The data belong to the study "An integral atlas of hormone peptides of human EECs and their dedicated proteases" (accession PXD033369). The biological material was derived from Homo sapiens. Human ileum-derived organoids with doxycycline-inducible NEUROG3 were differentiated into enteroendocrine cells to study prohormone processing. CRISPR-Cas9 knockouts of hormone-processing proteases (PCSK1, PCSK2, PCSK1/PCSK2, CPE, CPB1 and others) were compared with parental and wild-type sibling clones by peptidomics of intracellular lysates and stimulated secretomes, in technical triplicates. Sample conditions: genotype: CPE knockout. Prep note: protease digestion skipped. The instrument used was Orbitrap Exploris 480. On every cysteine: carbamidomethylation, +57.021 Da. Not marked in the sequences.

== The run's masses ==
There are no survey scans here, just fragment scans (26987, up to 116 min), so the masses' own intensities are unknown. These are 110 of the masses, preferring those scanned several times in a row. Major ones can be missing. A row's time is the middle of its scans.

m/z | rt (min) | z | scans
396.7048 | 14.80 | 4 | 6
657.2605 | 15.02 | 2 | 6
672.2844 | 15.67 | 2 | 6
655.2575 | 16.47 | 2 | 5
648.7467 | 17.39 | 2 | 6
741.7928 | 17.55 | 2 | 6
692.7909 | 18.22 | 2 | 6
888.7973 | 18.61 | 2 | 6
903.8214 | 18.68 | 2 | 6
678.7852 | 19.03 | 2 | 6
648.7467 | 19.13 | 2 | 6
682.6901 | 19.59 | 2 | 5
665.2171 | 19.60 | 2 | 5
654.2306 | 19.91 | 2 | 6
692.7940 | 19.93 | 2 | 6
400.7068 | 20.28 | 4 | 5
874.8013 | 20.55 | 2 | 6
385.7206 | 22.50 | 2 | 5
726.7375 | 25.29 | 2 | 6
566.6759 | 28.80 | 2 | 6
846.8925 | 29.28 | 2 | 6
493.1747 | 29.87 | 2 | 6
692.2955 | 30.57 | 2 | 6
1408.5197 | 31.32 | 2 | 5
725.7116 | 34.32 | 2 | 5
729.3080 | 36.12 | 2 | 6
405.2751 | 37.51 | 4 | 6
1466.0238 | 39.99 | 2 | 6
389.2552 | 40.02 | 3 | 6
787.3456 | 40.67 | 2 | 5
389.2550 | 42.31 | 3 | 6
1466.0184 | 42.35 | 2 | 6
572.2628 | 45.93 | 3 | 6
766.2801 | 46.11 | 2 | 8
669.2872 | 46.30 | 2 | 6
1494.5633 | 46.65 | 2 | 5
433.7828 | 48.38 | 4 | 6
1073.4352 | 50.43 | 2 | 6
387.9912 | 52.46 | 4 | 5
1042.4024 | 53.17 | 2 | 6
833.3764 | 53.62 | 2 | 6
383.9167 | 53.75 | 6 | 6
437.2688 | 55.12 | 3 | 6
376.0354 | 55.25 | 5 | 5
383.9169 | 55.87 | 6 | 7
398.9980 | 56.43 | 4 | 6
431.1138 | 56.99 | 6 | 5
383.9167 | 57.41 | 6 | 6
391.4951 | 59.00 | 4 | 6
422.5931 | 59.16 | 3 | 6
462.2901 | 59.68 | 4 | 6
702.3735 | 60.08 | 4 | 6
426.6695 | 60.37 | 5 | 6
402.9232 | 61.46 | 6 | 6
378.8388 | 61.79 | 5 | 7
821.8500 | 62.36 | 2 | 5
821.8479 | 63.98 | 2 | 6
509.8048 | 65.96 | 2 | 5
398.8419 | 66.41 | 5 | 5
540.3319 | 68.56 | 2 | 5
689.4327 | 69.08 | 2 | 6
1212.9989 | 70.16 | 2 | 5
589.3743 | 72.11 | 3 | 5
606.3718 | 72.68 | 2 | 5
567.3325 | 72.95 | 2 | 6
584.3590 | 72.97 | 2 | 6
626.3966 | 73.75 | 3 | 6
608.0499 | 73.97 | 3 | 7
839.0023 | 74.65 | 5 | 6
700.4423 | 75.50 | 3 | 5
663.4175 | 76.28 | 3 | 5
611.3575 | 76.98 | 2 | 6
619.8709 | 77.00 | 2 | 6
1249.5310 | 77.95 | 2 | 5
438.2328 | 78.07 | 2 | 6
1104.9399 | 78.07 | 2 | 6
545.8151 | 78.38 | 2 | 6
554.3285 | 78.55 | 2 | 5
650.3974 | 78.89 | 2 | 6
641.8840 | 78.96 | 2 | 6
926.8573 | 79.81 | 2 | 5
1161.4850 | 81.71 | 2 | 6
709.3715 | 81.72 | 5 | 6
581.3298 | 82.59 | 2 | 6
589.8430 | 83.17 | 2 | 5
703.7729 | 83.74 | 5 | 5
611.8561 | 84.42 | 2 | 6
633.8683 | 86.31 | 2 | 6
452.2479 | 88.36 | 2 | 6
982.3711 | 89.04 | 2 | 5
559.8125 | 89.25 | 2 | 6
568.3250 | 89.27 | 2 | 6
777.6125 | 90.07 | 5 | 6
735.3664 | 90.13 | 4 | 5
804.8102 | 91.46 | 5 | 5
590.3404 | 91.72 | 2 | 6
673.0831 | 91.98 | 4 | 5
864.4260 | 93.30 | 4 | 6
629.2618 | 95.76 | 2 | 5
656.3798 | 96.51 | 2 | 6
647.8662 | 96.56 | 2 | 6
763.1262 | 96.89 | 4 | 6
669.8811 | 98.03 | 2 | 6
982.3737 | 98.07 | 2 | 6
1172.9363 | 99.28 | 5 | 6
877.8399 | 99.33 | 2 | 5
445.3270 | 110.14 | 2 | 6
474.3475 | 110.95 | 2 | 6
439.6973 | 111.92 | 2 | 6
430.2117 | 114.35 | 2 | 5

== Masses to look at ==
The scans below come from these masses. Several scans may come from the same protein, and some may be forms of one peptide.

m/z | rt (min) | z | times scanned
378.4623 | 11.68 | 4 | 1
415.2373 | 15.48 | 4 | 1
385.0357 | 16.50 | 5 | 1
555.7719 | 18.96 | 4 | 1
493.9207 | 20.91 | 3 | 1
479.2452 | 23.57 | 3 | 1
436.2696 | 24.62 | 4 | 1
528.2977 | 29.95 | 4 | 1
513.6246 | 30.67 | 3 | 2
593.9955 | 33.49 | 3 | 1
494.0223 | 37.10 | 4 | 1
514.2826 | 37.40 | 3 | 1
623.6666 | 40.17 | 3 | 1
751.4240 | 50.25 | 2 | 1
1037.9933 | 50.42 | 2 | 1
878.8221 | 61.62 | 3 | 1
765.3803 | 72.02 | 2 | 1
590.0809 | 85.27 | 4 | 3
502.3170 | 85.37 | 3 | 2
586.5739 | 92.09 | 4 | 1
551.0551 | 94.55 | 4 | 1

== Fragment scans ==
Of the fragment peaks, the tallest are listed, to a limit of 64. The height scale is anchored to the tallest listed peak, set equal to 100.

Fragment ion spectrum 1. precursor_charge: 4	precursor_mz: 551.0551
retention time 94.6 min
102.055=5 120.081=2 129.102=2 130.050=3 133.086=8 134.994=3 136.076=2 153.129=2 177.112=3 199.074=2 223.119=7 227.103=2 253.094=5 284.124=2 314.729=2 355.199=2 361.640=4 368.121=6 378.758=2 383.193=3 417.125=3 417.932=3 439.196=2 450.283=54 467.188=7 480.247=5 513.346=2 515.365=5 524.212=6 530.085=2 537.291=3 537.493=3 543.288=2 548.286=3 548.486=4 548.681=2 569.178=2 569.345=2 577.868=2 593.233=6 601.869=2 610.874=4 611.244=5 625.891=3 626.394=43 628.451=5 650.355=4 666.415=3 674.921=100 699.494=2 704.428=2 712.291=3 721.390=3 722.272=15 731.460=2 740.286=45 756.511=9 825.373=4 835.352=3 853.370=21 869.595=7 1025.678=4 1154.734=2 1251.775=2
Fragment matches:
| m/z | ion |
|---|---|
| 515.365 | y4 |
| 628.451 | y5 |
| 314.729 | y5²⁺ |
| 699.494 | y6 |
| 756.511 | y7 |
| 378.758 | y7²⁺ |
| 869.595 | y8 |
| 1025.678 | y10 |
| 513.346 | y10²⁺ |
| 1154.734 | y11 |
| 577.868 | y11²⁺ |
| 1251.775 | y12 |
| 626.394 | y12²⁺ |
| 417.932 | y12³⁺ |
| 674.921 | y13²⁺ |
| 450.283 | y13³⁺ |
| 731.460 | y14²⁺ |
| 253.094 | b2 |
| 368.121 | b3 |
| 467.188 | b4 |
| 524.212 | b5 |
| 611.244 | b6 |
| 740.286 | b7 |
| 853.370 | b8 |
| 129.102 | y1-H2O |
| 593.233 | b6-H2O |
| 722.272 | b7-H2O |
| 361.640 | b7-H2O²⁺ |
| 439.196 | a4 |
| 712.291 | a7 |
| 825.373 | a8 |
| 227.103 | internal PE |
| 284.124 | internal PEG |
| 383.193 | internal PEGV |
| 480.247 | internal PPEGV |
| 102.055 | immonium E |
Leading candidate: DHDVGSELPPEGVLGALLRVK, secure, 99%
From: ProSAAS (PCSK1N, Q9UHG2)

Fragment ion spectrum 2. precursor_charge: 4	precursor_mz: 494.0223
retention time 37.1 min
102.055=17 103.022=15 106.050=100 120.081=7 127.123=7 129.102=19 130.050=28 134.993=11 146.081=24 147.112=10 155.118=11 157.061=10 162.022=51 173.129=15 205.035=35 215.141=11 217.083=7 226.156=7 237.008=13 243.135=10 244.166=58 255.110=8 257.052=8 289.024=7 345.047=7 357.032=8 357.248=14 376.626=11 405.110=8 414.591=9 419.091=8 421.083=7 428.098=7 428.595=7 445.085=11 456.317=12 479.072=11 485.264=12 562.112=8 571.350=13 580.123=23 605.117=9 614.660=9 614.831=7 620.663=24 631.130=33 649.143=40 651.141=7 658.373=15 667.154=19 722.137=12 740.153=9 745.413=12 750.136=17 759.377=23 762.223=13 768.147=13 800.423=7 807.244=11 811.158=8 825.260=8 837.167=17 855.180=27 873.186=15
Fragment matches:
| m/z | ion |
|---|---|
| 147.112 | y1 |
| 244.166 | y2 |
| 357.248 | y3 |
| 456.317 | y4 |
| 571.350 | y5 |
| 658.373 | y6 |
| 745.413 | y7 |
| 620.663 | y17³⁺ |
| 243.135 | b2 |
| 800.423 | b7 |
| 614.831 | b11²⁺ |
| 759.377 | b14²⁺ |
| 129.102 | y1-H2O |
| 226.156 | y2-H2O |
| 215.141 | a2 |
| 102.055 | immonium E |
Leading candidate: IETRDGKLVSESSDVLPK, secure, 99%
From: Keratin, type II cytoskeletal 8 (KRT8, P05787) (or a close relative)

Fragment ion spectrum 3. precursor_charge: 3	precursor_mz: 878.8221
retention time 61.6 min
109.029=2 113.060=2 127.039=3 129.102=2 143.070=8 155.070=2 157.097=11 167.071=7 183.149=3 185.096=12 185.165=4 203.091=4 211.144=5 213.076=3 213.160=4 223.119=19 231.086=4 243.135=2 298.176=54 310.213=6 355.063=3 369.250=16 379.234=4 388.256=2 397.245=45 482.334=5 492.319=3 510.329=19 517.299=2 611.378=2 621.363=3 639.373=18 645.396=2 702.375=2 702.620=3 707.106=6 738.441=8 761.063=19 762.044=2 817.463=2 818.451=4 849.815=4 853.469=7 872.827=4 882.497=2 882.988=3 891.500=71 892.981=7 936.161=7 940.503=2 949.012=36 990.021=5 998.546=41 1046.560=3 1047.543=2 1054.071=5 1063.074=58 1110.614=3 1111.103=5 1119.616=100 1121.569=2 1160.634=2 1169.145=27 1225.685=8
Fragment matches:
| m/z | ion |
|---|---|
| 388.256 | y3 |
| 517.299 | y4 |
| 645.396 | y5 |
| 891.500 | y15²⁺ |
| 949.012 | y16²⁺ |
| 998.546 | y17²⁺ |
| 1063.074 | y18²⁺ |
| 1119.616 | y19²⁺ |
| 1169.145 | y20²⁺ |
| 1225.685 | y21²⁺ |
| 817.463 | y21³⁺ |
| 849.815 | y22³⁺ |
| 298.176 | b3 |
| 397.245 | b4 |
| 510.329 | b5 |
| 639.373 | b6 |
| 738.441 | b7 |
| 853.469 | b8 |
| 129.102 | y1-H2O |
| 882.497 | y15-H2O²⁺ |
| 882.988 | y15-NH3²⁺ |
| 940.503 | y16-NH3²⁺ |
| 1054.071 | y18-H2O²⁺ |
| 1110.614 | y19-H2O²⁺ |
| 1111.103 | y19-NH3²⁺ |
| 379.234 | b4-H2O |
| 492.319 | b5-H2O |
| 621.363 | b6-H2O |
| 1046.560 | b10-H2O |
| 1047.543 | b10-NH3 |
| 157.097 | a2 |
| 369.250 | a4 |
| 482.334 | a5 |
| 611.378 | a6 |
| 183.149 | internal PL-CO |
| 185.165 | internal LV-CO |
| 211.144 | internal PL |
| 213.160 | internal LV |
| 243.135 | internal LE |
| 310.213 | internal PLV |
Leading candidate: SPLVLEVDPNIQAVRTQEKEQIK, probable, 90%
From: Keratin, type II cytoskeletal 8 (KRT8, P05787) (or a close relative)

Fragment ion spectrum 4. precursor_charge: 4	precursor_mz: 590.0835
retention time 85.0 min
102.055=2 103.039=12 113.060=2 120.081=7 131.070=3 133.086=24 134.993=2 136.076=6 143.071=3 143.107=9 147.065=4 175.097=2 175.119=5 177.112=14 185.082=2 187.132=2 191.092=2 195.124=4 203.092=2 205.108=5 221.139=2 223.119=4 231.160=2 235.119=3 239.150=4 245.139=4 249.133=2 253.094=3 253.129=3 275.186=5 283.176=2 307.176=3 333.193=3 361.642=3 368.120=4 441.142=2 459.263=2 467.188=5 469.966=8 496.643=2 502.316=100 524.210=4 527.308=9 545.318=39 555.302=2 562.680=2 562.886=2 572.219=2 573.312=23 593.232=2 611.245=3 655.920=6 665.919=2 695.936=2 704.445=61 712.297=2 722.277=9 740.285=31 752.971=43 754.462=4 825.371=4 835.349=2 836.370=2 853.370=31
Compared with scan 1, this peptide measures about 156.11 Da heavier. Recurring here: scan 1's b2, b3, b4, b5, b6, b7 and b8. Shifted by that mass, divided by the ion's charge: scan 1's y11²⁺ to 655.920 (y12²⁺ here), y12²⁺ to 704.445 (y13²⁺ here), y12³⁺ to 469.966 (y13³⁺ here), y13²⁺ to 752.971 (y14²⁺ here), y13³⁺ to 502.316 (y14³⁺ here).
Fragment matches:
| m/z | ion |
|---|---|
| 175.119 | y1 |
| 562.886 | y10²⁺ |
| 655.920 | y12²⁺ |
| 704.445 | y13²⁺ |
| 469.966 | y13³⁺ |
| 752.971 | y14²⁺ |
| 502.316 | y14³⁺ |
| 253.094 | b2 |
| 368.120 | b3 |
| 467.188 | b4 |
| 524.210 | b5 |
| 611.245 | b6 |
| 740.285 | b7 |
| 853.370 | b8 |
| 695.936 | y13-NH3²⁺ |
| 593.232 | b6-H2O |
| 722.277 | b7-H2O |
| 361.642 | b7-H2O²⁺ |
| 825.371 | a8 |
| 102.055 | immonium E |
Leading candidate: DHDVGSELPPEGVLGALLRVKR, secure, 99%
From: ProSAAS (PCSK1N, Q9UHG2)

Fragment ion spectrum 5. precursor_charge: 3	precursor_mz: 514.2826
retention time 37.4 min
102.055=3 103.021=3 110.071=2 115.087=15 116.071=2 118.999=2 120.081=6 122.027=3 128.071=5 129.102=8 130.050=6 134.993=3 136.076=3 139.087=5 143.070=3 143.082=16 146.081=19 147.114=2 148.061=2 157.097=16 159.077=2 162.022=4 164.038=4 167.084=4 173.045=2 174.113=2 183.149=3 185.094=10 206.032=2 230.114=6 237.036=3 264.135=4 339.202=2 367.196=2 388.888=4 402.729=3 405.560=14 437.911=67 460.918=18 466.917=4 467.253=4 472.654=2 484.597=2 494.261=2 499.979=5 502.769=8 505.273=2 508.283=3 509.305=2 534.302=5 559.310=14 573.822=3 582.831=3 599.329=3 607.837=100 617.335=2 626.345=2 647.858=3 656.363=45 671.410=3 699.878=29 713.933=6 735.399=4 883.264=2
Fragment matches:
| m/z | ion |
|---|---|
| 402.729 | y7²⁺ |
| 467.253 | y8²⁺ |
| 502.769 | y9²⁺ |
| 559.310 | y10²⁺ |
| 607.837 | y11²⁺ |
| 656.363 | y12²⁺ |
| 437.911 | y12³⁺ |
| 699.878 | y13²⁺ |
| 735.399 | y14²⁺ |
| 143.082 | b2 |
| 230.114 | b3 |
| 599.329 | y11-NH3²⁺ |
| 115.087 | a2 |
| 157.097 | internal SP-CO |
| 159.077 | internal AS |
| 185.094 | internal SP |
| 102.055 | immonium E |
| 120.081 | immonium F |
Leading candidate: AASPPLAETGAPRRF, secure, 99%
From: ProSAAS (PCSK1N, Q9UHG2)

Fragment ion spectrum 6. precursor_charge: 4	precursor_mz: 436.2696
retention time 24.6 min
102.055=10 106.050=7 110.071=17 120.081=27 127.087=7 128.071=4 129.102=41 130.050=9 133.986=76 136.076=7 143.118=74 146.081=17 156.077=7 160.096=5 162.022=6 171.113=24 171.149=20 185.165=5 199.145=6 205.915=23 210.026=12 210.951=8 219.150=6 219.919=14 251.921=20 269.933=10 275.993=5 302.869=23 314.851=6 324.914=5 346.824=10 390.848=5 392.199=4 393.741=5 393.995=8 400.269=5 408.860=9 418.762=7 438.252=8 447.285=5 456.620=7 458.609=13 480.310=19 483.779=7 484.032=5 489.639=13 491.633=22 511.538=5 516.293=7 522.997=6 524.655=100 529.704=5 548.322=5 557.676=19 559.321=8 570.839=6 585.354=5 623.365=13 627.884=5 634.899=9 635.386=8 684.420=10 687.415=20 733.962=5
Fragment matches:
| m/z | ion |
|---|---|
| 106.050 | y1 |
| 438.252 | y8²⁺ |
| 559.321 | y10²⁺ |
| 623.365 | y11²⁺ |
| 687.415 | y12²⁺ |
| 458.609 | y12³⁺ |
| 491.633 | y13³⁺ |
| 524.655 | y14³⁺ |
| 393.741 | y14⁴⁺ |
| 557.676 | y15³⁺ |
| 171.113 | b2 |
| 143.118 | a2 |
| 102.055 | immonium E |
| 393.995 | y14⁴⁺+i |
Leading candidate: AVVVKKIETRDGKLVS, secure, 99%
From: Keratin, type II cytoskeletal 8 (KRT8, P05787) (or a close relative)

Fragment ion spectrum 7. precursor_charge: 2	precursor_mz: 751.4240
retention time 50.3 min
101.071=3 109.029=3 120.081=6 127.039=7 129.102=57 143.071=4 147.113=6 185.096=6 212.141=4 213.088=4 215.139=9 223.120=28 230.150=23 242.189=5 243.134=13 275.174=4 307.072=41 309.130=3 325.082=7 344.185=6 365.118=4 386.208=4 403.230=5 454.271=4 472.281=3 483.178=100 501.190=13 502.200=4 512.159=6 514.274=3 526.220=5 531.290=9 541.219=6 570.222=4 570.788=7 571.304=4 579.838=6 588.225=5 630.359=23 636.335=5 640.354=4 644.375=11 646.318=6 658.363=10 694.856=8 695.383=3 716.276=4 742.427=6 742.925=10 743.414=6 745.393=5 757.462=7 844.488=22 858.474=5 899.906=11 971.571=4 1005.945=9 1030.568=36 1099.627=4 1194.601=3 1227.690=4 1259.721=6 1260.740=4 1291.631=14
Fragment matches:
| m/z | ion |
|---|---|
| 147.113 | y1 |
| 275.174 | y2 |
| 403.230 | y3 |
| 531.290 | y4 |
| 644.375 | y5 |
| 757.462 | y6 |
| 844.488 | y7 |
| 1030.568 | y8 |
| 579.838 | y9²⁺ |
| 1259.721 | y10 |
| 630.359 | y10²⁺ |
| 243.134 | b2 |
| 344.185 | b3 |
| 472.281 | b4 |
| 658.363 | b5 |
| 745.393 | b6 |
| 858.474 | b7 |
| 971.571 | b8 |
| 1099.627 | b9 |
| 1227.690 | b10 |
| 129.102 | y1-H2O |
| 386.208 | y3-NH3 |
| 514.274 | y4-NH3 |
| 454.271 | b4-H2O |
| 640.354 | b5-H2O |
| 215.139 | a2 |
| 742.427 | precursor-H2O²⁺ |
| 742.925 | precursor-NH3²⁺ |
| 101.071 | immonium Q |
Leading candidate: LETKWSLLQQQK, secure, 99%
From: Keratin, type II cytoskeletal 8 (KRT8, P05787) (or a close relative)

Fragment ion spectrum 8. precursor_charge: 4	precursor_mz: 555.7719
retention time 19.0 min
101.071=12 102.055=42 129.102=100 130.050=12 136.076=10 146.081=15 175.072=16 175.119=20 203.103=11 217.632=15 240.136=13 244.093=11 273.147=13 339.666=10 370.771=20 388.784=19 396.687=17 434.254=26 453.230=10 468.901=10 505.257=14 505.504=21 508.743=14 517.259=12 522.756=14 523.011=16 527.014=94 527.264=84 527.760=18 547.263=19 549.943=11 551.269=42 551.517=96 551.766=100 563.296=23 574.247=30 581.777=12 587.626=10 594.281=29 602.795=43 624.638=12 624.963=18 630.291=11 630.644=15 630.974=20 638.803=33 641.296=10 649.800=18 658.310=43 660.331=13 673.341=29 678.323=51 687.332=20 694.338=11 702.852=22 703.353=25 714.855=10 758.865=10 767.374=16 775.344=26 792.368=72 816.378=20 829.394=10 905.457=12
Fragment matches:
| m/z | ion |
|---|---|
| 175.119 | y1 |
| 434.254 | y3 |
| 217.632 | y3²⁺ |
| 563.296 | y4 |
| 678.323 | y5 |
| 339.666 | y5²⁺ |
| 792.368 | y6 |
| 396.687 | y6²⁺ |
| 905.457 | y7 |
| 453.230 | y7²⁺ |
| 517.259 | y8²⁺ |
| 581.777 | y9²⁺ |
| 638.803 | y10²⁺ |
| 702.852 | y11²⁺ |
| 468.901 | y11³⁺ |
| 767.374 | y12²⁺ |
| 587.626 | y14³⁺ |
| 630.644 | y15³⁺ |
| 673.341 | y16³⁺ |
| 505.257 | y16⁴⁺ |
| 527.014 | y17⁴⁺ |
| 574.247 | b5 |
| 687.332 | b6 |
| 816.378 | b7 |
| 594.281 | b10²⁺ |
| 658.310 | b11²⁺ |
| 714.855 | b12²⁺ |
| 829.394 | b14²⁺ |
| 273.147 | y4-H2O²⁺ |
| 775.344 | y6-NH3 |
| 508.743 | y8-NH3²⁺ |
| 630.291 | y10-NH3²⁺ |
| 694.338 | y11-NH3²⁺ |
| 758.865 | y12-NH3²⁺ |
| 649.800 | b11-NH3²⁺ |
| 175.072 | a2 |
| 551.269 | precursor-H2O⁴⁺ |
| 551.517 | precursor-NH3⁴⁺ |
| 244.093 | internal EN |
| 101.071 | immonium Q |
| 102.055 | immonium E |
| 505.504 | y16⁴⁺+i |
| 527.264 | y17⁴⁺+i |
| 551.766 | precursor-NH3⁴⁺+i |
| 630.974 | y15³⁺+i |
| 703.353 | y11²⁺+i |
Leading candidate: DSKENIEKNEQINDEMKR, secure, 99%
From: Secretogranin-2 (SCG2, P13521)

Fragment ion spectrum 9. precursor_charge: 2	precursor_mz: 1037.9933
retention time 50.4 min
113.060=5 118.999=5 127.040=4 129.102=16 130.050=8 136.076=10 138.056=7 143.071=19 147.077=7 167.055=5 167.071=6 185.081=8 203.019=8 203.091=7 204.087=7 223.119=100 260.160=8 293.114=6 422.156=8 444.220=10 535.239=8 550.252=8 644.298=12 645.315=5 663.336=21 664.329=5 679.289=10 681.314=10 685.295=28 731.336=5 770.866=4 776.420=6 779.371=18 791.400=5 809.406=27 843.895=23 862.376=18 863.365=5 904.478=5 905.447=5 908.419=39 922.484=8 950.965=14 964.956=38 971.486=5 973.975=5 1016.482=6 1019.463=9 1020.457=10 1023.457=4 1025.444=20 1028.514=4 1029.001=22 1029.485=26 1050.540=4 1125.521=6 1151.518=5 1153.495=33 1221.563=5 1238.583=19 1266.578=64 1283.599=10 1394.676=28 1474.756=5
Fragment matches:
| m/z | ion |
|---|---|
| 147.077 | y1 |
| 260.160 | y2 |
| 681.314 | y5 |
| 809.406 | y6 |
| 922.484 | y7 |
| 1050.540 | y8 |
| 444.220 | b4 |
| 644.298 | b6 |
| 731.336 | b7 |
| 862.376 | b8 |
| 1025.444 | b9 |
| 1153.495 | b10 |
| 1266.578 | b11 |
| 1394.676 | b12 |
| 779.371 | b13²⁺ |
| 843.895 | b14²⁺ |
| 908.419 | b15²⁺ |
| 964.956 | b16²⁺ |
| 130.050 | y1-NH3 |
| 791.400 | y6-H2O |
| 904.478 | y7-H2O |
| 770.866 | b13-NH3²⁺ |
| 1238.583 | a11 |
| 1029.001 | precursor-H2O²⁺ |
| 1029.485 | precursor-NH3²⁺ |
| 293.114 | internal YE |
| 422.156 | internal YEE |
| 535.239 | internal YEEL |
| 550.252 | internal KYEE |
| 136.076 | immonium Y |
Leading candidate: SRAEAESMYQIKYEELQ, secure, 99%
From: Keratin, type II cytoskeletal 8 (KRT8, P05787) (or a close relative)

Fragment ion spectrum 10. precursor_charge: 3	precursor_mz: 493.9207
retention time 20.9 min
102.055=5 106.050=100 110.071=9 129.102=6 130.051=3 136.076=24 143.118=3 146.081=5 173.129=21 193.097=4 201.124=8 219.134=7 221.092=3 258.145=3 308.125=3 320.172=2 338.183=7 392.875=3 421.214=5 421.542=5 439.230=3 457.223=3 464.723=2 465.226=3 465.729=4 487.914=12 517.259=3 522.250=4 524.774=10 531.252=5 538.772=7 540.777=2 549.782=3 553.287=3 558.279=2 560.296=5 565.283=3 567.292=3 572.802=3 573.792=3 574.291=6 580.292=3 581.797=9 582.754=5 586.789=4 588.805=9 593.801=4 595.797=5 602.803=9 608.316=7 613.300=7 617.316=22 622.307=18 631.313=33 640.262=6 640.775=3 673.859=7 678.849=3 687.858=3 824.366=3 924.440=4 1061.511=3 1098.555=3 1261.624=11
Fragment matches:
| m/z | ion |
|---|---|
| 106.050 | y1 |
| 219.134 | y2 |
| 201.124 | b2 |
| 338.183 | b3 |
| 439.230 | b4 |
| 538.772 | b10²⁺ |
| 574.291 | b11²⁺ |
| 602.803 | b12²⁺ |
| 1261.624 | b13 |
| 631.313 | b13²⁺ |
| 687.858 | b14²⁺ |
| 258.145 | y3-H2O |
| 320.172 | b3-H2O |
| 565.283 | b11-H2O²⁺ |
| 593.801 | b12-H2O²⁺ |
| 622.307 | b13-H2O²⁺ |
| 678.849 | b14-H2O²⁺ |
| 173.129 | a2 |
| 487.914 | precursor-H2O³⁺ |
| 193.097 | internal GY-CO |
| 221.092 | internal GY |
| 308.125 | internal SGY |
| 110.071 | immonium H |
| 136.076 | immonium Y |
Leading candidate: SIHTKTTSGYAGGLS, secure, 99%
From: Keratin, type II cytoskeletal 8 (KRT8, P05787) (or a close relative)

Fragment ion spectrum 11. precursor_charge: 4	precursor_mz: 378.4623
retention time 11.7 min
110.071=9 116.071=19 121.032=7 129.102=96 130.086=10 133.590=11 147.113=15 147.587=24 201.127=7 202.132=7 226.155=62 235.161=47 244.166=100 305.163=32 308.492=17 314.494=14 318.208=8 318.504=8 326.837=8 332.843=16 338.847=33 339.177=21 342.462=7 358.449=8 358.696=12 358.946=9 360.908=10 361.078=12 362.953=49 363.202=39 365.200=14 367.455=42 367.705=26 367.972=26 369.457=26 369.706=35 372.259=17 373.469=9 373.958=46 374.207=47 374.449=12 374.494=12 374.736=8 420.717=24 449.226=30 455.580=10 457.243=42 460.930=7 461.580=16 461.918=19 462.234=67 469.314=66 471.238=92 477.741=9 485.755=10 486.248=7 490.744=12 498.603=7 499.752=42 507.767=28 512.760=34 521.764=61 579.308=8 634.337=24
Fragment matches:
| m/z | ion |
|---|---|
| 147.113 | y1 |
| 244.166 | y2 |
| 372.259 | y3 |
| 469.314 | y4 |
| 235.161 | y4²⁺ |
| 147.587 | b2²⁺ |
| 420.717 | b7²⁺ |
| 471.238 | b8²⁺ |
| 314.494 | b8³⁺ |
| 521.764 | b9²⁺ |
| 634.337 | b11²⁺ |
| 455.580 | b12³⁺ |
| 129.102 | y1-H2O |
| 130.086 | y1-NH3 |
| 226.155 | y2-H2O |
| 462.234 | b8-H2O²⁺ |
| 512.760 | b9-H2O²⁺ |
| 373.958 | precursor-H2O⁴⁺ |
| 374.207 | precursor-NH3⁴⁺ |
| 110.071 | immonium H |
Leading candidate: RHGFREGTTPKPK, secure, 99%
From: Large ribosomal subunit protein eL37 (RPL37, P61927)

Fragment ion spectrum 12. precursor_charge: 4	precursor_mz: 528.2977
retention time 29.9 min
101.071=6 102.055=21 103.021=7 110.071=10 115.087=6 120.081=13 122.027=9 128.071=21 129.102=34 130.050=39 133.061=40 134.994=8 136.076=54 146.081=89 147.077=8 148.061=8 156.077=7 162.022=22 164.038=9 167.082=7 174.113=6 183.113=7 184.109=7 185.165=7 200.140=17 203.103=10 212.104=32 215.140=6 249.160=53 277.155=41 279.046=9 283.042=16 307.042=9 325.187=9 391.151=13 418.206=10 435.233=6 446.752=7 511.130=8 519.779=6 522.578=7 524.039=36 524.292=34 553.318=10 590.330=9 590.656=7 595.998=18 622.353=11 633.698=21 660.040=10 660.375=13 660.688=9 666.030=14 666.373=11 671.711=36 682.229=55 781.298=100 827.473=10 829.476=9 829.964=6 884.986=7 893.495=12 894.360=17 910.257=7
Fragment matches:
| m/z | ion |
|---|---|
| 133.061 | y1 |
| 666.373 | y11²⁺ |
| 829.476 | y14²⁺ |
| 553.318 | y14³⁺ |
| 893.495 | y15²⁺ |
| 595.998 | y15³⁺ |
| 633.698 | y16³⁺ |
| 671.711 | y17³⁺ |
| 212.104 | b2 |
| 325.187 | b3 |
| 524.292 | b5 |
| 622.353 | b16³⁺ |
| 660.040 | b17³⁺ |
| 827.473 | y7-H2O |
| 884.986 | y15-NH3²⁺ |
| 435.233 | b4-H2O |
| 184.109 | a2 |
| 524.039 | precursor-NH3⁴⁺ |
| 101.071 | immonium Q |
| 102.055 | immonium E |
| 660.375 | b17³⁺+i |
Leading candidate: PNIQAVRTQEKEQIKTLN, probable, 90%
From: Keratin, type II cytoskeletal 8 (KRT8, P05787) (or a close relative)

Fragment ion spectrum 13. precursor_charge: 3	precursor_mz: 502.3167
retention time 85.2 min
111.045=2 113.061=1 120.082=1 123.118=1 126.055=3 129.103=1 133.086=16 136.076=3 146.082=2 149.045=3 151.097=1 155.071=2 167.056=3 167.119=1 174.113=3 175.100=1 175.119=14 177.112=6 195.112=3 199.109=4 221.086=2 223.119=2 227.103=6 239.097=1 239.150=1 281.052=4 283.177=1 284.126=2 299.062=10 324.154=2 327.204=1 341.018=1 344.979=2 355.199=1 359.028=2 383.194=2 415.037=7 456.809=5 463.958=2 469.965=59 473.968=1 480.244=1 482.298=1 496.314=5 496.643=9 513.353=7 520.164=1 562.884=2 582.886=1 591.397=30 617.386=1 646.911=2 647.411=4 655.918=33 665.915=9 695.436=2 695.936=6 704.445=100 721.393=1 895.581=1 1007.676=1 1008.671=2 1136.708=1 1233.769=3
Compared with scan 4, this peptide measures about 852.38 Da lighter. Shared peaks include scan 4's y1, y10²⁺, y12²⁺, y13²⁺ and y13³⁺.
Fragment matches:
| m/z | ion |
|---|---|
| 175.119 | y1 |
| 456.809 | y8²⁺ |
| 513.353 | y9²⁺ |
| 562.884 | y10²⁺ |
| 591.397 | y11²⁺ |
| 655.918 | y12²⁺ |
| 704.445 | y13²⁺ |
| 469.965 | y13³⁺ |
| 195.112 | b2 |
| 324.154 | b3 |
| 480.244 | b5 |
| 721.393 | b8 |
| 665.915 | b13²⁺ |
| 895.581 | y8-NH3 |
| 1008.671 | y9-NH3 |
| 582.886 | y11-NH3²⁺ |
| 646.911 | y12-H2O²⁺ |
| 647.411 | y12-NH3²⁺ |
| 695.436 | y13-H2O²⁺ |
| 695.936 | y13-NH3²⁺ |
| 167.119 | a2 |
| 496.314 | precursor-H2O³⁺ |
| 496.643 | precursor-NH3³⁺ |
| 199.109 | internal PE-CO |
| 227.103 | internal PE |
| 284.126 | internal PEG |
| 327.204 | internal GVLG |
| 383.194 | internal PEGV |
Leading candidate: PPEGVLGALLRVKR, secure, 99%
From: ProSAAS (PCSK1N, Q9UHG2)

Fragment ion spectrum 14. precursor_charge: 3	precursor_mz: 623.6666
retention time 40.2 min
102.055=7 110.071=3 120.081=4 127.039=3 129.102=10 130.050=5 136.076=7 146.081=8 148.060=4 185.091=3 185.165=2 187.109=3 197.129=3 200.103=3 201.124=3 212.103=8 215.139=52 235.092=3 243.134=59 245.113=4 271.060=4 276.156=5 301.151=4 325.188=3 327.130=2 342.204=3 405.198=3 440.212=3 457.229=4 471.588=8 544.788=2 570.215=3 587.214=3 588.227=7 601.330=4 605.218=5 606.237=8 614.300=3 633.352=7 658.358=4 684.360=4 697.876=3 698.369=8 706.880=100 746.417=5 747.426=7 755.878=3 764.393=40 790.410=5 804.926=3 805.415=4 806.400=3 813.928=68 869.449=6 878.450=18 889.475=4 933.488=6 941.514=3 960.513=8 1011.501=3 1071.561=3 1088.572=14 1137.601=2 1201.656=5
Fragment matches:
| m/z | ion |
|---|---|
| 148.060 | y1 |
| 276.156 | y2 |
| 405.198 | y3 |
| 790.410 | y6 |
| 889.475 | y7 |
| 960.513 | y8 |
| 1088.572 | y9 |
| 544.788 | y9²⁺ |
| 1201.656 | y10 |
| 601.330 | y10²⁺ |
| 658.358 | y11²⁺ |
| 706.880 | y12²⁺ |
| 764.393 | y13²⁺ |
| 813.928 | y14²⁺ |
| 878.450 | y15²⁺ |
| 243.134 | b2 |
| 342.204 | b3 |
| 457.229 | b4 |
| 130.050 | y1-H2O |
| 697.876 | y12-H2O²⁺ |
| 698.369 | y12-NH3²⁺ |
| 755.878 | y13-NH3²⁺ |
| 804.926 | y14-H2O²⁺ |
| 805.415 | y14-NH3²⁺ |
| 869.449 | y15-H2O²⁺ |
| 215.139 | a2 |
| 200.103 | internal QA |
| 212.103 | internal PN |
| 325.188 | internal PNI |
| 327.130 | internal DPN |
| 440.212 | internal DPNI |
| 102.055 | immonium E |
Leading candidate: LEVDPNIQAVRTQEKE, secure, 99%
From: Keratin, type II cytoskeletal 8 (KRT8, P05787) (or a close relative)

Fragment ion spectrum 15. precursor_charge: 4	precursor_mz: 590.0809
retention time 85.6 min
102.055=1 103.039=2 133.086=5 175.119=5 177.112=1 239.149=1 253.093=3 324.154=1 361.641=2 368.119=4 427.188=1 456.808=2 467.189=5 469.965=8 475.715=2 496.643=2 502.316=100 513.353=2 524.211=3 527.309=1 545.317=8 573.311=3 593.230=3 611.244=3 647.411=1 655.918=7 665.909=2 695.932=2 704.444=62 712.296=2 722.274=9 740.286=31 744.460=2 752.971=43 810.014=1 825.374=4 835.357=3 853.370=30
The same precursor as scan 4. Recurring here: scan 4's b7, b8, y1, y12²⁺, y13²⁺, y13³⁺, y14²⁺ and y14³⁺.
Fragment matches:
| m/z | ion |
|---|---|
| 175.119 | y1 |
| 456.808 | y8²⁺ |
| 513.353 | y9²⁺ |
| 655.918 | y12²⁺ |
| 704.444 | y13²⁺ |
| 469.965 | y13³⁺ |
| 752.971 | y14²⁺ |
| 502.316 | y14³⁺ |
| 253.093 | b2 |
| 368.119 | b3 |
| 467.189 | b4 |
| 524.211 | b5 |
| 611.244 | b6 |
| 740.286 | b7 |
| 853.370 | b8 |
| 427.188 | b8²⁺ |
| 475.715 | b9²⁺ |
| 647.411 | y12-NH3²⁺ |
| 695.932 | y13-NH3²⁺ |
| 744.460 | y14-NH3²⁺ |
| 593.230 | b6-H2O |
| 722.274 | b7-H2O |
| 361.641 | b7-H2O²⁺ |
| 835.357 | b8-H2O |
| 825.374 | a8 |
| 324.154 | internal PPE |
| 102.055 | immonium E |
Leading candidate: DHDVGSELPPEGVLGALLRVKR, secure, 99%
From: ProSAAS (PCSK1N, Q9UHG2)

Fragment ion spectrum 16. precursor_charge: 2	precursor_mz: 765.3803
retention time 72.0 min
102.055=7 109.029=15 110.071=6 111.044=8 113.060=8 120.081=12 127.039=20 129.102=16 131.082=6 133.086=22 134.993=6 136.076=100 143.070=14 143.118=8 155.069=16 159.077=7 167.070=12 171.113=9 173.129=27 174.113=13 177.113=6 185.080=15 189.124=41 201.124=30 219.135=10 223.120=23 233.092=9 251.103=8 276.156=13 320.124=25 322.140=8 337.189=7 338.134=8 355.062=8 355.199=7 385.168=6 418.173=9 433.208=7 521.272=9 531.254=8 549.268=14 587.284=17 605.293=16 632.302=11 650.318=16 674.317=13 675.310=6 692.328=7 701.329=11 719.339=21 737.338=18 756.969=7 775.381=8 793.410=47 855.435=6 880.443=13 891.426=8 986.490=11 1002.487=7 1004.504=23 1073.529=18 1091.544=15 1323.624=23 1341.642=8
Fragment matches:
| m/z | ion |
|---|---|
| 189.124 | y2 |
| 276.156 | y3 |
| 793.410 | y8 |
| 880.443 | y9 |
| 159.077 | b2 |
| 322.140 | b3 |
| 549.268 | b6 |
| 650.318 | b7 |
| 737.338 | b8 |
| 891.426 | b10 |
| 1004.504 | b11 |
| 1091.544 | b12 |
| 1341.642 | b14 |
| 171.113 | y2-H2O |
| 418.173 | b5-H2O |
| 531.254 | b6-H2O |
| 632.302 | b7-H2O |
| 719.339 | b8-H2O |
| 986.490 | b11-H2O |
| 1073.529 | b12-H2O |
| 1323.624 | b14-H2O |
| 131.082 | a2 |
| 521.272 | a6 |
| 173.129 | internal LS-CO |
| 201.124 | internal LS |
| 233.092 | internal SY-H2O |
| 251.103 | internal SY |
| 320.124 | internal SYS-H2O |
| 338.134 | internal SYS |
| 355.199 | internal SPGL |
| 605.293 | internal PGLSYS |
| 136.076 | immonium Y |
Leading candidate: SAYGGLTSPGLSYSLG, secure, 99%
From: Keratin, type II cytoskeletal 8 (KRT8, P05787) (or a close relative)

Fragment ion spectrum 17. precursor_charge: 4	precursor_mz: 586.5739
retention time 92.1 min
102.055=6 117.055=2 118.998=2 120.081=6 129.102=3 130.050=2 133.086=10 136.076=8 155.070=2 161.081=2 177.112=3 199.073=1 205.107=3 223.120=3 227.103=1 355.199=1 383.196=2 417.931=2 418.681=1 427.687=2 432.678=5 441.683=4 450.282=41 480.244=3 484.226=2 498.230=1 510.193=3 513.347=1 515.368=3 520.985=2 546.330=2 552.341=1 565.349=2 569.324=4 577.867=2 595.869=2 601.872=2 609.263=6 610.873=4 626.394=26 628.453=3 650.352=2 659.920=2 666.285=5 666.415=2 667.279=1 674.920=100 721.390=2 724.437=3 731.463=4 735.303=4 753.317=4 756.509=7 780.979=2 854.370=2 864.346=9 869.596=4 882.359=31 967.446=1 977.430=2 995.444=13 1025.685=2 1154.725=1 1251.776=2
Relative to scan 1, this peptide measures about 142.08 Da heavier. Shared peaks include that scan's y11, y11²⁺, y12, y12²⁺, y12³⁺, y13²⁺, y13³⁺ and y14²⁺. Shifted by that mass: that scan's b3 to 510.193 (b5 here), b4 to 609.263 (b6 here), b5 to 666.285 (b7 here), b6 to 753.317 (b8 here), b7 to 882.359 (b9 here).
Fragment matches:
| m/z | ion |
|---|---|
| 515.368 | y4 |
| 628.453 | y5 |
| 756.509 | y7 |
| 869.596 | y8 |
| 1025.685 | y10 |
| 513.347 | y10²⁺ |
| 1154.725 | y11 |
| 577.867 | y11²⁺ |
| 1251.776 | y12 |
| 626.394 | y12²⁺ |
| 417.931 | y12³⁺ |
| 674.920 | y13²⁺ |
| 450.282 | y13³⁺ |
| 731.463 | y14²⁺ |
| 510.193 | b5 |
| 609.263 | b6 |
| 666.285 | b7 |
| 753.317 | b8 |
| 882.359 | b9 |
| 441.683 | b9²⁺ |
| 995.444 | b10 |
| 498.230 | b10²⁺ |
| 129.102 | y1-H2O |
| 735.303 | b8-H2O |
| 864.346 | b9-H2O |
| 432.678 | b9-H2O²⁺ |
| 977.430 | b10-H2O |
| 854.370 | a9 |
| 967.446 | a10 |
| 227.103 | internal PE |
| 383.196 | internal PEGV |
| 480.244 | internal PPEGV |
| 102.055 | immonium E |
Leading candidate: AADHDVGSELPPEGVLGALLRVK, secure, 99%
From: ProSAAS (PCSK1N, Q9UHG2)

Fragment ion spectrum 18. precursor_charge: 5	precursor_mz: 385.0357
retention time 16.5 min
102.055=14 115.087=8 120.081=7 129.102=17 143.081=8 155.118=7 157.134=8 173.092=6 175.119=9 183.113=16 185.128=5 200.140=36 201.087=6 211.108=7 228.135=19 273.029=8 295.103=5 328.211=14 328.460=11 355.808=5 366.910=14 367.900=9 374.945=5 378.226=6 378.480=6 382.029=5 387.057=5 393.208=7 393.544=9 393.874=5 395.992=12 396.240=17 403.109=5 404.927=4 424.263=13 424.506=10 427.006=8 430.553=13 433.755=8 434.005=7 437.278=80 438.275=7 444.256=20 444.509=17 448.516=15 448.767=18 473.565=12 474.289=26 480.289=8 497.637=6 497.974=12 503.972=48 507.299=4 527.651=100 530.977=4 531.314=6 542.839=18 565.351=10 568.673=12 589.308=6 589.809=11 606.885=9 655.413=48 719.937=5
Fragment matches:
| m/z | ion |
|---|---|
| 175.119 | y1 |
| 542.839 | y10²⁺ |
| 606.885 | y11²⁺ |
| 404.927 | y11³⁺ |
| 655.413 | y12²⁺ |
| 437.278 | y12³⁺ |
| 719.937 | y13²⁺ |
| 480.289 | y13³⁺ |
| 503.972 | y14³⁺ |
| 527.651 | y15³⁺ |
| 565.351 | y16³⁺ |
| 228.135 | b2 |
| 507.299 | b15³⁺ |
| 211.108 | b2-NH3 |
| 200.140 | a2 |
| 115.087 | internal AA-CO |
| 143.081 | internal AA |
| 157.134 | internal LA-CO |
| 173.092 | internal AE-CO |
| 185.128 | internal LA |
| 201.087 | internal AE |
| 102.055 | immonium E |
Leading candidate: INLAAEPKVNRGKAGVKR, secure, 99%
From: Heterogeneous nuclear ribonucleoproteins C1/C2 (HNRNPC, P07910)

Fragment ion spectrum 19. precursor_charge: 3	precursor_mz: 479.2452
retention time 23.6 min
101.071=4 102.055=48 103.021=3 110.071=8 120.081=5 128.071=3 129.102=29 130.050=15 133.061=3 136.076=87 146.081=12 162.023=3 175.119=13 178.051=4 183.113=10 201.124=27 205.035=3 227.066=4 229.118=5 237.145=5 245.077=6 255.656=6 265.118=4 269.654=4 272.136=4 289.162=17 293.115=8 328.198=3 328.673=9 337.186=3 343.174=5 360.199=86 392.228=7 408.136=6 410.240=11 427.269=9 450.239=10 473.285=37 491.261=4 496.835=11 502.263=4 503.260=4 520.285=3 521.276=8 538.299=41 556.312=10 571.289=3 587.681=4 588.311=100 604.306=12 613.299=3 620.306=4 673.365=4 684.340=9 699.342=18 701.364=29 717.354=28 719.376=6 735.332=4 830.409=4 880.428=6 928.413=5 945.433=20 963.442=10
Fragment matches:
| m/z | ion |
|---|---|
| 175.119 | y1 |
| 289.162 | y2 |
| 360.199 | y3 |
| 473.285 | y4 |
| 237.145 | y4²⁺ |
| 588.311 | y5 |
| 717.354 | y6 |
| 880.428 | y7 |
| 604.306 | y10²⁺ |
| 229.118 | b2 |
| 556.312 | b5 |
| 719.376 | b6 |
| 963.442 | b8 |
| 272.136 | y2-NH3 |
| 343.174 | y3-NH3 |
| 571.289 | y5-NH3 |
| 699.342 | y6-H2O |
| 410.240 | b4-H2O |
| 538.299 | b5-H2O |
| 269.654 | b5-H2O²⁺ |
| 701.364 | b6-H2O |
| 830.409 | b7-H2O |
| 945.433 | b8-H2O |
| 102.055 | a1 |
| 201.124 | a2 |
| 227.066 | internal ED-H2O |
| 245.077 | internal ED |
| 265.118 | internal YE-CO |
| 293.115 | internal YE |
| 328.198 | internal KAQ |
| 427.269 | internal VKAQ |
| 491.261 | internal KAQY |
| 101.071 | immonium Q |
| 136.076 | immonium Y |
Leading candidate: EVKAQYEDIANR, secure, 99%
From: Keratin, type II cytoskeletal 8 (KRT8, P05787) (or a close relative)

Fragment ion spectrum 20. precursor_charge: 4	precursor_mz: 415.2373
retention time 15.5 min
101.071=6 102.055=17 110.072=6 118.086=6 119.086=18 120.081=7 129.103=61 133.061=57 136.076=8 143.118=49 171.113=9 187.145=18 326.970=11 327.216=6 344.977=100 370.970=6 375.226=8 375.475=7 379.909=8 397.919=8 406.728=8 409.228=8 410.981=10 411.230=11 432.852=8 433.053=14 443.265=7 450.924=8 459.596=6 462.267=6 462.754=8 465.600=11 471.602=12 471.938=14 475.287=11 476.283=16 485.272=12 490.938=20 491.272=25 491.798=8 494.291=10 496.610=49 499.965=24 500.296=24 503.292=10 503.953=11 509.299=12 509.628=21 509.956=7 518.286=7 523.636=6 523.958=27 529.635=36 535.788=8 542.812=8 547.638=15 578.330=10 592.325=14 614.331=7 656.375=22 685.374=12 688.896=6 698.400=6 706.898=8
Against scan 12, the neutral mass is about 452.24 Da lighter. Shared peaks include that scan's y1. Shifted by that mass, divided by the ion's charge: that scan's b16³⁺ to 471.602 (b12³⁺ here), b17³⁺ to 509.299 (b13³⁺ here).
Fragment matches:
| m/z | ion |
|---|---|
| 133.061 | y1 |
| 475.287 | y4 |
| 496.610 | y12³⁺ |
| 529.635 | y13³⁺ |
| 171.113 | b2 |
| 327.216 | b3 |
| 685.374 | b6 |
| 535.788 | b9²⁺ |
| 592.325 | b10²⁺ |
| 656.375 | b11²⁺ |
| 706.898 | b12²⁺ |
| 471.602 | b12³⁺ |
| 509.299 | b13³⁺ |
| 542.812 | y9-H2O²⁺ |
| 411.230 | b4-NH3 |
| 462.754 | b8-H2O²⁺ |
| 143.118 | a2 |
| 410.981 | precursor-NH3⁴⁺ |
| 101.071 | immonium Q |
| 102.055 | immonium E |
| 471.938 | b12³⁺+i |
| 509.628 | b13³⁺+i |
Leading candidate: AVRTQEKEQIKTLN, secure, 99%
From: Keratin, type II cytoskeletal 8 (KRT8, P05787) (or a close relative)

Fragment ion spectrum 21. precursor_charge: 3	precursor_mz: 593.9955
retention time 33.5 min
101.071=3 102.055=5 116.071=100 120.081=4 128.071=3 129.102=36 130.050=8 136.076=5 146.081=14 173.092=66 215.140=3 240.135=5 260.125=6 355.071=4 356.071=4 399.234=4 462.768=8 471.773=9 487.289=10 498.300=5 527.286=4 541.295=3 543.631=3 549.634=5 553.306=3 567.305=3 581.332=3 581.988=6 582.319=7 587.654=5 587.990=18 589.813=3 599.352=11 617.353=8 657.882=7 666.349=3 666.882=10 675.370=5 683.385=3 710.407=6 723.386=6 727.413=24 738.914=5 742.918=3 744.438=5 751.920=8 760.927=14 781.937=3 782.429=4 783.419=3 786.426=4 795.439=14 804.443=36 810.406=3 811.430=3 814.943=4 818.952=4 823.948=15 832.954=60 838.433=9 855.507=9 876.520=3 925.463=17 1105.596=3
Fragment matches:
| m/z | ion |
|---|---|
| 116.071 | y1 |
| 173.092 | y2 |
| 260.125 | y3 |
| 675.370 | y7 |
| 838.433 | y8 |
| 925.463 | y9 |
| 527.286 | y10²⁺ |
| 130.050 | b1 |
| 399.234 | b3 |
| 498.300 | b4 |
| 599.352 | b5 |
| 727.413 | b6 |
| 855.507 | b7 |
| 471.773 | b8²⁺ |
| 1105.596 | b9 |
| 553.306 | b9²⁺ |
| 617.353 | b10²⁺ |
| 666.882 | b11²⁺ |
| 710.407 | b12²⁺ |
| 760.927 | b13²⁺ |
| 804.443 | b14²⁺ |
| 832.954 | b15²⁺ |
| 462.768 | b8-H2O²⁺ |
| 657.882 | b11-H2O²⁺ |
| 751.920 | b13-H2O²⁺ |
| 795.439 | b14-H2O²⁺ |
| 823.948 | b15-H2O²⁺ |
| 102.055 | a1 |
| 215.140 | a2 |
| 587.990 | precursor-H2O³⁺ |
| 101.071 | immonium Q |
| 136.076 | immonium Y |
Leading candidate: (+42.01)-SIRVTQKSYKVSTSGP, secure, 99%
From: Keratin, type II cytoskeletal 8 (KRT8, P05787) (or a close relative)

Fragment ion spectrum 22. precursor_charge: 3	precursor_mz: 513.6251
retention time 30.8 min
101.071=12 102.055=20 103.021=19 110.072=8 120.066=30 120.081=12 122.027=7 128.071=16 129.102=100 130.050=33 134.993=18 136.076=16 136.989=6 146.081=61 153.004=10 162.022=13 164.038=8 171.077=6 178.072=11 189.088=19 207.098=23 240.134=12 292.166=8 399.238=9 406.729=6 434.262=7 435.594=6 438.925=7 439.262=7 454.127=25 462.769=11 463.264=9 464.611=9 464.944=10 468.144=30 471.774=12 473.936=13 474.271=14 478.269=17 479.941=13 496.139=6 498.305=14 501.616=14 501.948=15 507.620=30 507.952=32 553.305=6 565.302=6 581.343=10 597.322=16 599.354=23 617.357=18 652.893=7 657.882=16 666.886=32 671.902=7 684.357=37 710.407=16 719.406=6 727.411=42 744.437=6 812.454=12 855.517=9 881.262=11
Relative to scan 21, this peptide measures about 241.11 Da lighter. The peaks in common include scan 21's b4, b5, b6, b8²⁺, b9²⁺, b10²⁺, b11²⁺ and b12²⁺. Moved by the same mass, divided by the ion's charge: that scan's y7 to 434.262 (y4 here), y8 to 597.322 (y5 here), y9 to 684.357 (y6 here), y10²⁺ to 406.729 (y7²⁺ here).
Fragment matches:
| m/z | ion |
|---|---|
| 120.066 | y1 |
| 207.098 | y2 |
| 434.262 | y4 |
| 597.322 | y5 |
| 684.357 | y6 |
| 812.454 | y7 |
| 406.729 | y7²⁺ |
| 130.050 | b1 |
| 399.238 | b3 |
| 498.305 | b4 |
| 599.354 | b5 |
| 727.411 | b6 |
| 471.774 | b8²⁺ |
| 553.305 | b9²⁺ |
| 617.357 | b10²⁺ |
| 666.886 | b11²⁺ |
| 710.407 | b12²⁺ |
| 189.088 | y2-H2O |
| 581.343 | b5-H2O |
| 462.769 | b8-H2O²⁺ |
| 463.264 | b8-NH3²⁺ |
| 657.882 | b11-H2O²⁺ |
| 102.055 | a1 |
| 507.620 | precursor-H2O³⁺ |
| 507.952 | precursor-NH3³⁺ |
| 292.166 | internal YK |
| 478.269 | internal SYKV |
| 101.071 | immonium Q |
| 136.076 | immonium Y |
Leading candidate: (+42.01)-SIRVTQKSYKVST, secure, 99%
From: Keratin, type II cytoskeletal 8 (KRT8, P05787) (or a close relative)

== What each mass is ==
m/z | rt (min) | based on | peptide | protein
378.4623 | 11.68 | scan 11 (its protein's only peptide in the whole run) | RHGFREGTTPKPK | RPL37 (rests on one peptide)
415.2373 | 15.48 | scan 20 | AVRTQEKEQIKTLN | KRT8 (or a close relative)
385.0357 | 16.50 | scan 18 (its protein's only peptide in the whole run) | INLAAEPKVNRGKAGVKR | HNRNPC (rests on one peptide)
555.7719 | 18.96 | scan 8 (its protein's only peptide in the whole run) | DSKENIEKNEQINDEMKR | SCG2 (rests on one peptide)
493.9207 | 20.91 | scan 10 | SIHTKTTSGYAGGLS | KRT8 (or a close relative)
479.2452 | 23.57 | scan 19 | EVKAQYEDIANR | KRT8 (or a close relative)
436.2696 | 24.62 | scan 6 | AVVVKKIETRDGKLVS | KRT8 (or a close relative)
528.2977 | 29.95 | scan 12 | PNIQAVRTQEKEQIKTLN | KRT8 (or a close relative)
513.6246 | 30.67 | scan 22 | (+42.01)-SIRVTQKSYKVST | KRT8 (or a close relative)
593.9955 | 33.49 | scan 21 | (+42.01)-SIRVTQKSYKVSTSGP | KRT8 (or a close relative)
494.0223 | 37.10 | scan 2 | IETRDGKLVSESSDVLPK | KRT8 (or a close relative)
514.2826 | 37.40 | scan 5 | AASPPLAETGAPRRF | PCSK1N
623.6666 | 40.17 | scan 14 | LEVDPNIQAVRTQEKE | KRT8 (or a close relative)
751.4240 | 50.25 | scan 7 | LETKWSLLQQQK | KRT8 (or a close relative)
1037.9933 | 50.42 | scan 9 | SRAEAESMYQIKYEELQ | KRT8 (or a close relative)
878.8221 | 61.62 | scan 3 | SPLVLEVDPNIQAVRTQEKEQIK | KRT8 (or a close relative)
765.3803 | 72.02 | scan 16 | SAYGGLTSPGLSYSLG | KRT8 (or a close relative)
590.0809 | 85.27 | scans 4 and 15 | DHDVGSELPPEGVLGALLRVKR | PCSK1N
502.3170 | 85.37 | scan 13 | PPEGVLGALLRVKR | PCSK1N
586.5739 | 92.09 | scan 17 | AADHDVGSELPPEGVLGALLRVK | PCSK1N
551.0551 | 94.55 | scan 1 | DHDVGSELPPEGVLGALLRVK | PCSK1N

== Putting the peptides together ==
- Scans 1, 4, 5, 13, 15 and 17: 5 peptides of ProSAAS (PCSK1N, Q9UHG2). These scans cover residues 45-59 and 221-244 of its 260 residues.
- Scans 2, 3, 6, 7, 9, 10, 12, 14, 16, 19, 20, 21 and 22: 13 peptides of Keratin, type II cytoskeletal 8 (KRT8, P05787). These scans cover residues 2-17, 74-99, 119-130, 262-290, 410-440 and 460-483 of its 483 residues. 1 of the peptides could also come from a close relative.